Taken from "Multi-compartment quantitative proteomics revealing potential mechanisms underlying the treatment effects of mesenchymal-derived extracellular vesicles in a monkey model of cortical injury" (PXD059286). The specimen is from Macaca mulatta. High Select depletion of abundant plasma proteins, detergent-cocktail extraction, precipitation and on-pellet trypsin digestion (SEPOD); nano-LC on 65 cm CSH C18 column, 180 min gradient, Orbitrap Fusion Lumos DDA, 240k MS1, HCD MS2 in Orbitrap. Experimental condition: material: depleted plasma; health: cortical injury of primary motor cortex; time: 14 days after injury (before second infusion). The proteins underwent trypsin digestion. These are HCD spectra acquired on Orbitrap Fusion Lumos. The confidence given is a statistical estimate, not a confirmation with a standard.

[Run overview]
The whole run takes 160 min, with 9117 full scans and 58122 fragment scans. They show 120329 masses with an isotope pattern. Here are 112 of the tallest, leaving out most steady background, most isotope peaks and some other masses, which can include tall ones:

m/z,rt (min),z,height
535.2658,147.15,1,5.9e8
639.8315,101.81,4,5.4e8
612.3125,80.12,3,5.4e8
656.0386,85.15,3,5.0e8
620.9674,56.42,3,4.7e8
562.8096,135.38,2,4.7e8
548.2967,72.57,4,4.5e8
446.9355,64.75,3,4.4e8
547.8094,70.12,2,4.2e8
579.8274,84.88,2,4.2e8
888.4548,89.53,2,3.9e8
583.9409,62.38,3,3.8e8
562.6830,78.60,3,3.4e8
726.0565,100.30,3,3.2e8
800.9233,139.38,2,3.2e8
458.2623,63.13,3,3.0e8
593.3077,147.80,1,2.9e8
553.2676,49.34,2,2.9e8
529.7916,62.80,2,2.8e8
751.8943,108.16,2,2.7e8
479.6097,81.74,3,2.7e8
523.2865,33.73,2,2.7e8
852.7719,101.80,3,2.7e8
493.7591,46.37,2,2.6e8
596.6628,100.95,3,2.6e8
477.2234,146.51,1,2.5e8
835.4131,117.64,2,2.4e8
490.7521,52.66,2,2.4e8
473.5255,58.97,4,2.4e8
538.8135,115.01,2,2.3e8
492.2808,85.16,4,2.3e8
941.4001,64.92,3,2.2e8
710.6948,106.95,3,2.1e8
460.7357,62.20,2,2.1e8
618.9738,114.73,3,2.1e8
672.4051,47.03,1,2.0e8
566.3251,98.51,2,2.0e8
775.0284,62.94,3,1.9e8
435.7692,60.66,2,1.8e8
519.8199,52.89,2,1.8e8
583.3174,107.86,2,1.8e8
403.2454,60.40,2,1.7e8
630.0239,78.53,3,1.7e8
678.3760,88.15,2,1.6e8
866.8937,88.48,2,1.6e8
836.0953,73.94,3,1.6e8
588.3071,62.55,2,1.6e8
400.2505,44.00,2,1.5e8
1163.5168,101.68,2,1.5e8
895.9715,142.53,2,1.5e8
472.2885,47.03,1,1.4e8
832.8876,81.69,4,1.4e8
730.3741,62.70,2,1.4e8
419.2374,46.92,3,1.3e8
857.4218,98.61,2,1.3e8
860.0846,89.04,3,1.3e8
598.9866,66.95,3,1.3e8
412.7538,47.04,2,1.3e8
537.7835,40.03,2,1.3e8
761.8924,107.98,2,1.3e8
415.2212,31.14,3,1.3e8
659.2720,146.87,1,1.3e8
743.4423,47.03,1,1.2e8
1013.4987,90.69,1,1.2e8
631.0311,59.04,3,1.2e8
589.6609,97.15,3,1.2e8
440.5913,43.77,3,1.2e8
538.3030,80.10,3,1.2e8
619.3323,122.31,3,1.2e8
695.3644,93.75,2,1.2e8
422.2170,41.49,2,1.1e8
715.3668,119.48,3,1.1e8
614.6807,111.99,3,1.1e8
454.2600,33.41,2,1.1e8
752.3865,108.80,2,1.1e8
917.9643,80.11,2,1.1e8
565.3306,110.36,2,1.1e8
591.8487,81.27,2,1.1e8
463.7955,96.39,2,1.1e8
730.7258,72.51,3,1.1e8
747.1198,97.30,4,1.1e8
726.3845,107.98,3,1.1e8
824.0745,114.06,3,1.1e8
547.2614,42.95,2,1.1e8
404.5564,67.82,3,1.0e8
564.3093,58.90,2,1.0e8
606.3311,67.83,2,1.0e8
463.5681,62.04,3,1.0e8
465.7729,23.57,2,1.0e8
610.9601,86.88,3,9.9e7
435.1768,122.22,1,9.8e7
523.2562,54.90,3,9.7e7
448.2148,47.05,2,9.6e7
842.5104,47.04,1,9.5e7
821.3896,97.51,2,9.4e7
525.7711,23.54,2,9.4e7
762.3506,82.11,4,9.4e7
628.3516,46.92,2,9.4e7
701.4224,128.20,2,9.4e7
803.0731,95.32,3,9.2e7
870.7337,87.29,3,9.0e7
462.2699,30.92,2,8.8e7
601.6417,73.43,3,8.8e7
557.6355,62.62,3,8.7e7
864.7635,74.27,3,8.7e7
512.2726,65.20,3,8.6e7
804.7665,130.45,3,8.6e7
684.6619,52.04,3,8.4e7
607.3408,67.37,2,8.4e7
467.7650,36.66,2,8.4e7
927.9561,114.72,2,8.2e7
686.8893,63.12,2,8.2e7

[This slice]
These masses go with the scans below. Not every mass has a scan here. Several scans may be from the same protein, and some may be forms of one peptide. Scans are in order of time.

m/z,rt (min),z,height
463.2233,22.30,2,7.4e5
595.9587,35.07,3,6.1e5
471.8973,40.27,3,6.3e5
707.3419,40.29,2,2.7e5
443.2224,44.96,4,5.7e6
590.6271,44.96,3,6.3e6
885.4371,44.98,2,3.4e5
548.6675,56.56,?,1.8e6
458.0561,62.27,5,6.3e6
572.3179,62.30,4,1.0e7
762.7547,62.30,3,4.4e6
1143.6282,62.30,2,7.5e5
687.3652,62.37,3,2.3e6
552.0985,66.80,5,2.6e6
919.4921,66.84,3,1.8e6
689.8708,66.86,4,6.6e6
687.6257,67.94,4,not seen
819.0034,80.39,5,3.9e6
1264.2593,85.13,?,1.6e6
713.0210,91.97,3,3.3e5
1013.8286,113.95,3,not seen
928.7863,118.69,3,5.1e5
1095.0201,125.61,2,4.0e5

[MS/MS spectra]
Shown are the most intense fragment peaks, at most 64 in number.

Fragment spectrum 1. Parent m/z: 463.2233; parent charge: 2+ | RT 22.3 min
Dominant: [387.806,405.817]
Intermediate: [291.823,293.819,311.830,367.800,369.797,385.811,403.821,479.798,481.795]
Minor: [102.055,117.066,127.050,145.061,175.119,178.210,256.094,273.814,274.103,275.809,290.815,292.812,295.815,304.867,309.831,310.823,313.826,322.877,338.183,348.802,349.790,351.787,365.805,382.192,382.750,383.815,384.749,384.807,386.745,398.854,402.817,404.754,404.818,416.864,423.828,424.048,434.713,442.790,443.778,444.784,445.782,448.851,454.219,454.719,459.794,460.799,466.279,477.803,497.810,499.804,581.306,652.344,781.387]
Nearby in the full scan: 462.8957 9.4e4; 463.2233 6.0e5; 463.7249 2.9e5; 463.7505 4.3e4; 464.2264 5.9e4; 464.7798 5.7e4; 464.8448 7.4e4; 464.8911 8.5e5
ID: GSEADKYR
Estimated probability: 90%
Protein: Fibrinogen gamma chain (FGG, F6UZ20)
Peaks accounted for: imm(E) (102.055), a2 (117.066), b2-H2O (127.050), b2 (145.061), y1 (175.119), b3-H2O (256.094), b3 (274.103), y2 (338.183), y6-H2O++ (382.192), y7++ (434.713), precursor-H2O++ (454.219), precursor-H2O++ isotope (454.719), y3 (466.279), y4 (581.306), y5 (652.344), y6 (781.387)

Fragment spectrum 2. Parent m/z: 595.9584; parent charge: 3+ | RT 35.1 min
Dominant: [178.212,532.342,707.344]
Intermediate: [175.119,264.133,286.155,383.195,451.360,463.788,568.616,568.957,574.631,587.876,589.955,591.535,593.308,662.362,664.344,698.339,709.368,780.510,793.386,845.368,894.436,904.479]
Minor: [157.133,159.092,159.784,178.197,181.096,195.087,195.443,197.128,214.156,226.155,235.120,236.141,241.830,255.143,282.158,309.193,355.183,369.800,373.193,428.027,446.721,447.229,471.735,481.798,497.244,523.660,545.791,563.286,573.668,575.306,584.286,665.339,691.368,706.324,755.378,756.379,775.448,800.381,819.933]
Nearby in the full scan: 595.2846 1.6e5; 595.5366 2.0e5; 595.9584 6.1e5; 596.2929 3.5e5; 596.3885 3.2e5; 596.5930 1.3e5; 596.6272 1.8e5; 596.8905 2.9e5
ID: M[Oxidation]PKPGLDHTEASFSPR
Estimated probability: 99%
Protein: Inter-alpha-trypsin inhibitor heavy chain 4 (ITIH4, F7GAG4)
Peaks accounted for: y1 (175.119), b2-CH4SO (181.096), y2-NH3 (255.143), b5++ (264.133), b3-CH4SO (309.193), b3-H2O (355.183), b3 (373.193), PGLD internal (383.195), b8++ (446.721), b9++ (497.244), precursor-H2O+++ (589.955), y5 (593.308), y6 (664.344), y13-H2O++ (698.339), y13++ (707.344), b7 (755.378), y7 (793.386), y8 (894.436)

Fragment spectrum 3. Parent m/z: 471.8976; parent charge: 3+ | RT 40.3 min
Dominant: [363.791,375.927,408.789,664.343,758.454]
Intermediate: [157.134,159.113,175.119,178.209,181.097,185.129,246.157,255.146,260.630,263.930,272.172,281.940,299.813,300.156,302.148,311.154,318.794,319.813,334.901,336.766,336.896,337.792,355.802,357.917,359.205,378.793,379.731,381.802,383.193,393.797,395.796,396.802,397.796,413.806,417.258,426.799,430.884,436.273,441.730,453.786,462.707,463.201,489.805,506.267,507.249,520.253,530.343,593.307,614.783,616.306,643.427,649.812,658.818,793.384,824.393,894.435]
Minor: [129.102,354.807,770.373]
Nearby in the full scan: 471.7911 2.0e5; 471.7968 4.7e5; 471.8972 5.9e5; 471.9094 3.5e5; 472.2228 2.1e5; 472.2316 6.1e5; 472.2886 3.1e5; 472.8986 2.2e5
Against scan 2, the neutral mass is about 372.18 Da lighter. Shared peaks include that scan's y1, y5, y6, y7 and y8. Moved by the same mass, divided by the ion's charge: scan 2's b7 to 383.193 (b4 here), b8++ to 260.630 (b5++ here), b9++ to 311.154 (b6++ here).
ID: PGLDHTEASFSPR
Estimated probability: 99%
Protein: Inter-alpha-trypsin inhibitor heavy chain 4 (ITIH4, F7GAG4)
Peaks accounted for: y1 (175.119), y2-NH3 (255.146), b5++ (260.630), y2 (272.172), b6-H2O++ (302.148), b6++ (311.154), y3 (359.205), b4 (383.193), y9-H2O++ (507.249), b5 (520.253), y5 (593.307), y12-H2O++ (649.812), y12++ (658.818), y6 (664.343), y7 (793.384), y8 (894.435)

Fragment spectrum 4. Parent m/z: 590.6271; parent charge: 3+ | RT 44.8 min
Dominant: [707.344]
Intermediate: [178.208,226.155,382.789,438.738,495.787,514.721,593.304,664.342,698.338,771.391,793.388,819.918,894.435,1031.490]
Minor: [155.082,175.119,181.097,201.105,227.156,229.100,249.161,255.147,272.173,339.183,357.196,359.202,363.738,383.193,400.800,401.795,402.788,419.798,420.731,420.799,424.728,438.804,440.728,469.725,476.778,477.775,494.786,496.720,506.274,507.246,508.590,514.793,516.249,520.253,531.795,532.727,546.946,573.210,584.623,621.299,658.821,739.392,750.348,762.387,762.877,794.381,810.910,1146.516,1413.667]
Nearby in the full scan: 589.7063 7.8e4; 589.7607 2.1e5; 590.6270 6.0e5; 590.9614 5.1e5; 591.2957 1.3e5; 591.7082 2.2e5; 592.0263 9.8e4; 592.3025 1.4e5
Compared with scan 2, this peptide measures about 15.99 Da lighter. Recurring here: that scan's y1, y5, y6, y7, y8 and y13++. Moved by the same mass: that scan's b3 to 357.196, b7 to 739.392.
ID: MPKPGLDHTEASFSPR
Estimated probability: 99%
Protein: Inter-alpha-trypsin inhibitor heavy chain 4 (ITIH4, F7GAG4)
Peaks accounted for: PG internal (155.082), y1 (175.119), a2 (201.105), PK internal (226.155), b2 (229.100), y2-NH3 (255.147), y2 (272.173), b3-H2O (339.183), b3 (357.196), y3 (359.202), PGLD internal (383.193), y4 (506.274), y9-H2O++ (507.246), y9++ (516.249), PGLDH internal (520.253), y15+++ (546.946), precursor-H2O+++ (584.623), y5 (593.304), y11-H2O++ (621.299), y12++ (658.821), y6 (664.342), y13-H2O++ (698.338), y13++ (707.344), b7 (739.392), y14-H2O++ (762.387), y14-NH3++ (762.877), y14++ (771.391), y7 (793.388), y15-H2O++ (810.910), y15++ (819.918), y8 (894.435), y9 (1031.490), y10 (1146.516), y13 (1413.667)

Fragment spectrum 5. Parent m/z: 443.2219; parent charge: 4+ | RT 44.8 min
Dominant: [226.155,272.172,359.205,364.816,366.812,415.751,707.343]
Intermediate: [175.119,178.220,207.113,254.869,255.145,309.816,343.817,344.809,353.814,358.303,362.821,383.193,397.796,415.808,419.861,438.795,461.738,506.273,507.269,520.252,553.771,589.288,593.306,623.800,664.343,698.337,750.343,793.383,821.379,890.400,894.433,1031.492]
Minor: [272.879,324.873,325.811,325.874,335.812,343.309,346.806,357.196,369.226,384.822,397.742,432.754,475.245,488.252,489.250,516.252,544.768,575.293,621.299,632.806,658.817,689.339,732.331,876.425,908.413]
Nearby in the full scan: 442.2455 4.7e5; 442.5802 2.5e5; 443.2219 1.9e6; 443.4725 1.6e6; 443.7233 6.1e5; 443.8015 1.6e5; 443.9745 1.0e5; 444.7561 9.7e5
Same neutral mass as scan 4, at another charge and at about the same time. Recurring here: scan 4's y5, y6, y7, y8, y9, y9++, y12++ and y13++.
ID: MPKPGLDHTEASFSPR
Estimated probability: 99%
Protein: Inter-alpha-trypsin inhibitor heavy chain 4 (ITIH4, F7GAG4)
Peaks accounted for: y1 (175.119), PK internal (226.155), y2-NH3 (255.145), y2 (272.172), b3 (357.196), y3 (359.205), PGLD internal (383.193), b9++ (489.250), y4 (506.273), y9++ (516.252), PGLDH internal (520.252), b10-H2O++ (544.768), b10++ (553.771), y5-H2O (575.293), b11++ (589.288), y5 (593.306), y11-H2O++ (621.299), b12-H2O++ (623.800), b12++ (632.806), y12++ (658.817), y6 (664.343), y13-H2O++ (698.337), y13++ (707.343), y7 (793.383), y8 (894.433), y9 (1031.492)

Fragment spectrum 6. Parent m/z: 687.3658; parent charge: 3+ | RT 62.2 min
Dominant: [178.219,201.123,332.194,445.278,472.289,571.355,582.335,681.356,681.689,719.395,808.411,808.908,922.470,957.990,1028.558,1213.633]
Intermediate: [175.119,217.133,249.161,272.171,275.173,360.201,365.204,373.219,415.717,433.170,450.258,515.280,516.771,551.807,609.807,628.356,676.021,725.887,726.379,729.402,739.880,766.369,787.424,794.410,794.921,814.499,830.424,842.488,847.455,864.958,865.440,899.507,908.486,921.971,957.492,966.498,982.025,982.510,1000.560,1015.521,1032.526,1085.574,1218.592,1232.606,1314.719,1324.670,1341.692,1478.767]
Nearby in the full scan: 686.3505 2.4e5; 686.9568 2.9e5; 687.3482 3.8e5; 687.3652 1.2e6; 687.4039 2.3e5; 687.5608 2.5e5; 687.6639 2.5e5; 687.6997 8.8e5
ID: PFNRLTIGEGQQHHLGGAK
Estimated probability: 99%
Protein: Fibrinogen gamma chain (FGG, F6UZ20)
Peaks accounted for: y2-NH3 (201.123), a2 (217.133), y3 (275.173), y4 (332.194), y7++ (360.201), b6++ (365.204), y8-NH3++ (415.717), y5 (445.278), b8++ (450.258), b4 (515.280), y10++ (516.771), y6 (582.335), y12++ (609.807), b5 (628.356), precursor-H2O+++ (681.356), precursor-NH3+++ (681.689), y7 (719.395), b6 (729.402), b13++ (739.880), b14++ (808.411), b14++ isotope (808.908), a7 (814.499), y8-NH3 (830.424), b7 (842.488), y8 (847.455), b15++ (864.958), b8 (899.507), y17++ (908.486), b17++ (921.971), b17++ isotope (922.470), b18++ (957.492), b18++ isotope (957.990), y18++ (982.025), a9 (1000.560), y10-NH3 (1015.521), b9 (1028.558), y10 (1032.526), b10 (1085.574), b11 (1213.633), y12 (1218.592), b12-NH3 (1324.670), b12 (1341.692), b13 (1478.767)

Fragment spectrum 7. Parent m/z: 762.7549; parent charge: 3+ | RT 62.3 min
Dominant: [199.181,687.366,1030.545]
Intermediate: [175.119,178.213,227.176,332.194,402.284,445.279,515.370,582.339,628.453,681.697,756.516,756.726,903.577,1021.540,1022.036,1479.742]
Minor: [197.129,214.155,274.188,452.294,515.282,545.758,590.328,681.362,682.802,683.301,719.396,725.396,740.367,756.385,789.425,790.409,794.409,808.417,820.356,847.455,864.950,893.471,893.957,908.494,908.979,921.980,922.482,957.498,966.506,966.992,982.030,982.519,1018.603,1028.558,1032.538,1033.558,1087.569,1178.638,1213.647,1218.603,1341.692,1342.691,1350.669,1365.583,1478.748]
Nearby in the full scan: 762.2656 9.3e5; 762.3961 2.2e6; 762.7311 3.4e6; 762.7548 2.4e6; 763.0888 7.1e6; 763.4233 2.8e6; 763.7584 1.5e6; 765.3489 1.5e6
Compared with scan 6, this peptide measures about 226.17 Da heavier. Shared peaks include that scan's y5, y6, y7, y8, y10, y12, y17++ and y18++.
ID: IIPFNRLTIGEGQQHHLGGAK
Estimated probability: 99%
Protein: Fibrinogen gamma chain (FGG, F6UZ20)
Peaks accounted for: a2 (199.181), b2 (227.176), y4 (332.194), y5 (445.279), y6 (582.339), y19+++ (687.366), y7 (719.396), y8 (847.455), y17++ (908.494), y18++ (982.030), y19-H2O++ (1021.540), y19-NH3++ (1022.036), y19++ (1030.545), y10 (1032.538), y12 (1218.603)

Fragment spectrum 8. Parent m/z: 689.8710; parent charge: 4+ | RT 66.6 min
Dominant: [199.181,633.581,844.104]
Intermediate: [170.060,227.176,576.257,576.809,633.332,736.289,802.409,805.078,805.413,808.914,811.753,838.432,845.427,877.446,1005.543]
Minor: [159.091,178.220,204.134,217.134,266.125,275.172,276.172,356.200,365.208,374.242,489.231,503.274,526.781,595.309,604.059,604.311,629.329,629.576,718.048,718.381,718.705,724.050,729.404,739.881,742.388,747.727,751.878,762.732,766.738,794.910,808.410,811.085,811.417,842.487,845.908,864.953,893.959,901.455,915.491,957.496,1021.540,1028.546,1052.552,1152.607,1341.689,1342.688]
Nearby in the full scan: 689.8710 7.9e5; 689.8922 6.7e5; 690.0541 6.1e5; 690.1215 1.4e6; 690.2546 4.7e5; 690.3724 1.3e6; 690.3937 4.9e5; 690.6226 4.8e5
Compared with scan 7, the neutral mass is about 470.21 Da heavier. Shared peaks include scan 7's b2. Moved by the same mass, divided by the ion's charge: scan 7's y4 to 802.409 (y9 here), y5 to 915.491 (y10 here), y6 to 1052.552 (y11 here), y19+++ to 844.104 (y24+++ here).
ID: IIPFNRLTIGEGQQHHLGGAKQAGDV
Estimated probability: 90%
Protein: Fibrinogen gamma chain (FGG, F6UZ20)
Peaks accounted for: a2 (199.181), b2 (227.176), y5 (489.231), y11++ (526.781), y12++ (595.309), y24++++ (633.332), y24++++ isotope (633.581), PFNRLT internal (729.404), y15++ (751.878), y22+++ (762.732), y9 (802.409), y23+++ (811.753), y24+++ (844.104), y18++ (901.455), y10 (915.491), y11 (1052.552)

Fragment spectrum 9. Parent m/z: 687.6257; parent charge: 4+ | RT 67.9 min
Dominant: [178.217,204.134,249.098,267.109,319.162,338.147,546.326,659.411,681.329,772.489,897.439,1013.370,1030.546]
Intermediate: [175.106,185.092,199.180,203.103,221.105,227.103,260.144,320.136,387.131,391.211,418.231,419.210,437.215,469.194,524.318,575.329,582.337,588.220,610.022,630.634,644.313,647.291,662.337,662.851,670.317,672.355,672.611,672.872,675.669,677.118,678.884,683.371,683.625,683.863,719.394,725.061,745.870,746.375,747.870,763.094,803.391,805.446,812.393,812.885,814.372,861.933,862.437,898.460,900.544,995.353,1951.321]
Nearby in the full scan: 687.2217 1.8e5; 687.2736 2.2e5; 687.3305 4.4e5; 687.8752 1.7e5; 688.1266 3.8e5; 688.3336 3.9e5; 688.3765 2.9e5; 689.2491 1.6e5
Compared with scan 7, the neutral mass is about 461.23 Da heavier. Recurring here: scan 7's y6, y7 and y19++.
ID: TTMKIIPFNRLTIGEGQQHHLGGAK
Estimated probability: 90%
Protein: Fibrinogen gamma chain (FGG, F6UZ20)
Peaks accounted for: a2 (175.106), b2-H2O (185.092), b2 (203.103), b5 (575.329), y6 (582.337), precursor-NH3++++ (683.371), precursor-NH3++++ isotope (683.625), y7 (719.394), y20+++ (725.061), y22+++ (805.446), y19++ (1030.546)

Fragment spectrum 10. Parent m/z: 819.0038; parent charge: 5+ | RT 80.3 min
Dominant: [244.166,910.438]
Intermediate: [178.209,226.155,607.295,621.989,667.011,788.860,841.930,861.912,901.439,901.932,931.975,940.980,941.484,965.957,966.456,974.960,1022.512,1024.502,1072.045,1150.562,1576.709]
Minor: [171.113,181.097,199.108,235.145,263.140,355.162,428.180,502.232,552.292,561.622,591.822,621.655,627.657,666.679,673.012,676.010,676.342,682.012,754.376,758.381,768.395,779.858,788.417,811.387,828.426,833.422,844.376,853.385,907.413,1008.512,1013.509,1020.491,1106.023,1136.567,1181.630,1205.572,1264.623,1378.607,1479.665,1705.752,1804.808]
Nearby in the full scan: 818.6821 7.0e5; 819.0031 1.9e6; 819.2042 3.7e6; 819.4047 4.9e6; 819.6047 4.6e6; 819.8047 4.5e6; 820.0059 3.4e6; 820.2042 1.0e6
ID: not identified

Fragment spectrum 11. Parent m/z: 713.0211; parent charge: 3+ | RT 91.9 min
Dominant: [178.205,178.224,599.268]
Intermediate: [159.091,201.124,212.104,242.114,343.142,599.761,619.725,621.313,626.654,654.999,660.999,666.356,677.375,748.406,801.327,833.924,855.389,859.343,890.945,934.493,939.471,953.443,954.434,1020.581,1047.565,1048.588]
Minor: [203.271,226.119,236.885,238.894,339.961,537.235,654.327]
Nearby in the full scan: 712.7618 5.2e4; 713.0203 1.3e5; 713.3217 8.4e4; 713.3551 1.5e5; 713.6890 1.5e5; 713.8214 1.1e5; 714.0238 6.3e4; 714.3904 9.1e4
ID: ASTPNGYDNGIIWATWKSR
Estimated probability: 90%
Protein: Fibrinogen gamma chain (FGG, F6UZ20)
Peaks accounted for: imm(W) (159.091), b3-H2O (242.114), y16+++ (626.654), y5 (677.375), y6 (748.406), y14++ (833.924), y15++ (890.945), y7 (934.493), y16++ (939.471)

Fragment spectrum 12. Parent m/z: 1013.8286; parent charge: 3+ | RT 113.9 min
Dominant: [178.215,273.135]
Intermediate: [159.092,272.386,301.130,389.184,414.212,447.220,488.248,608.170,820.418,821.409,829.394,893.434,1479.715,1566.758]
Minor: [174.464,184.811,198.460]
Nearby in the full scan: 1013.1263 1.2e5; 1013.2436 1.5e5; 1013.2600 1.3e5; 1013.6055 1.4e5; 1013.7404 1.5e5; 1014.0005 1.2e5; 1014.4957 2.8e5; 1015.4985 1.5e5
ID: NWIQYKEGFGHLSPTGTTEFWLGNEK
Estimated probability: 90%
Protein: Fibrinogen gamma chain (FGG, F6UZ20)
Peaks accounted for: imm(W) (159.092), a2 (273.135), b2 (301.130), b3 (414.212), y4 (447.220), b14-H2O++ (820.418), b14++ (829.394), y7 (893.434), y13 (1479.715), y14 (1566.758)

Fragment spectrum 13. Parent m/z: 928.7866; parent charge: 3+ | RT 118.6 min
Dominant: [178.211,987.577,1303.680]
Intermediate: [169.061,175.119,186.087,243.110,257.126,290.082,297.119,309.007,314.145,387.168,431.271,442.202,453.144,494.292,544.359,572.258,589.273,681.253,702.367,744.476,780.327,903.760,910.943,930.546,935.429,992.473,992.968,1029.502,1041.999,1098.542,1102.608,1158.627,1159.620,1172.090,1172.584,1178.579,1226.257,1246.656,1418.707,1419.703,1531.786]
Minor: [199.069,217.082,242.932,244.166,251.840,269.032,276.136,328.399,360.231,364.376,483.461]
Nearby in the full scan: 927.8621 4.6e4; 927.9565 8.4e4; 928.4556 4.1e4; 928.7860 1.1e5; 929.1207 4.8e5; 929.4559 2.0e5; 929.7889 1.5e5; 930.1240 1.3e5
ID: ANQQFLVYC[Carbamidomethyl]EIDGSGN[Deamidated]GWTVLQKR
Estimated probability: 99%
Protein: Fibrinogen gamma chain (FGG, F6UZ20)
Peaks accounted for: b2-NH3 (169.061), y1 (175.119), b2 (186.087), NQ internal (243.110), QQ internal (257.126), QF internal (276.136), C[Carbamidomethyl]E internal (290.082), b3-NH3 (297.119), b3 (314.145), FLV internal (360.231), y3 (431.271), b4 (442.202), YC[Carbamidomethyl]E internal (453.144), y8++ (494.292), y4 (544.359), b5 (589.273), b6 (702.367), y6 (744.476), y16++ (910.943), y7 (930.546), y8 (987.577), y17++ (992.473), y17++ isotope (992.968), y18++ (1041.999), y19++ (1098.542), y9 (1102.608), y10 (1159.620), y20++ (1172.090), y20++ isotope (1172.584), y11 (1246.656), y12 (1303.680), y13 (1418.707), y13 isotope (1419.703), y14 (1531.786)

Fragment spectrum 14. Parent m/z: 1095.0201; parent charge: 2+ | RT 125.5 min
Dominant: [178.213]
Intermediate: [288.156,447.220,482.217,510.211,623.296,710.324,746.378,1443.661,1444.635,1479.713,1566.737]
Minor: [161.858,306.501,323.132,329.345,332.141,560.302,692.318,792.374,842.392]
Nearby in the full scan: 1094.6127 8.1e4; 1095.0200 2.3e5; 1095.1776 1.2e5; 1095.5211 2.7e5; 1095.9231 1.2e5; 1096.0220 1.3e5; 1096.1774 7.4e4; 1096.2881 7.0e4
ID: [Glu->pyro-Glu]-EGFGHLSPTGTTEFWLGNEK
Estimated probability: 35%
Protein: Fibrinogen gamma chain (FGG, F6UZ20), if the peptide is right
Peaks accounted for: y4 (447.220), a5 (482.217), b5 (510.211), y5 (560.302), b6 (623.296), b7-H2O (692.318), b7 (710.324), y6 (746.378), b14 (1443.661), y13 (1479.713), y14 (1566.737)

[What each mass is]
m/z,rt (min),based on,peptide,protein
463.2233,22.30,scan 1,GSEADKYR,FGG
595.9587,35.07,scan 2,M[Oxidation]PKPGLDHTEASFSPR,ITIH4
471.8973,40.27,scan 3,PGLDHTEASFSPR,ITIH4
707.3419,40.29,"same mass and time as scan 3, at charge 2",PGLDHTEASFSPR,ITIH4
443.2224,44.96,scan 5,MPKPGLDHTEASFSPR,ITIH4
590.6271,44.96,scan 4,MPKPGLDHTEASFSPR,ITIH4
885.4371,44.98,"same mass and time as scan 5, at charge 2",MPKPGLDHTEASFSPR,ITIH4
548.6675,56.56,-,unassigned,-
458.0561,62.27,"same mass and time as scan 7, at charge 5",IIPFNRLTIGEGQQHHLGGAK,FGG
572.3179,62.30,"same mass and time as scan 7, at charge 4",IIPFNRLTIGEGQQHHLGGAK,FGG
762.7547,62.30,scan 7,IIPFNRLTIGEGQQHHLGGAK,FGG
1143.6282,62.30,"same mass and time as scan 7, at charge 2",IIPFNRLTIGEGQQHHLGGAK,FGG
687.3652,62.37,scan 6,PFNRLTIGEGQQHHLGGAK,FGG
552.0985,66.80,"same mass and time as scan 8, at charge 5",IIPFNRLTIGEGQQHHLGGAKQAGDV,FGG
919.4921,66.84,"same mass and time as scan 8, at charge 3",IIPFNRLTIGEGQQHHLGGAKQAGDV,FGG
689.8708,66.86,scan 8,IIPFNRLTIGEGQQHHLGGAKQAGDV,FGG
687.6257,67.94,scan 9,TTMKIIPFNRLTIGEGQQHHLGGAK,FGG
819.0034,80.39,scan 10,unassigned,-
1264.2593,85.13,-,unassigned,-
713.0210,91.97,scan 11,ASTPNGYDNGIIWATWKSR,FGG
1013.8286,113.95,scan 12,NWIQYKEGFGHLSPTGTTEFWLGNEK,FGG
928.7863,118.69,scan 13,ANQQFLVYC[Carbamidomethyl]EIDGSGN[Deamidated]GWTVLQKR,FGG
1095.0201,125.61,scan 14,[Glu->pyro-Glu]-EGFGHLSPTGTTEFWLGNEK (only a guess),"FGG, if the peptide is right"

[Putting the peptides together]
- Scans 1, 6, 7, 8, 9, 11, 12 and 13: 8 peptides of Fibrinogen gamma chain (FGG, F6UZ20). These scans cover residues 200-223, 233-258, 294-301, 383-401 and 408-437 of its 437 residues. Scan 14 may belong here too.
- Scans 2, 3, 4 and 5: 2 peptides of Inter-alpha-trypsin inhibitor heavy chain 4 (ITIH4, F7GAG4). These scans cover residues 634-649 of its 977 residues.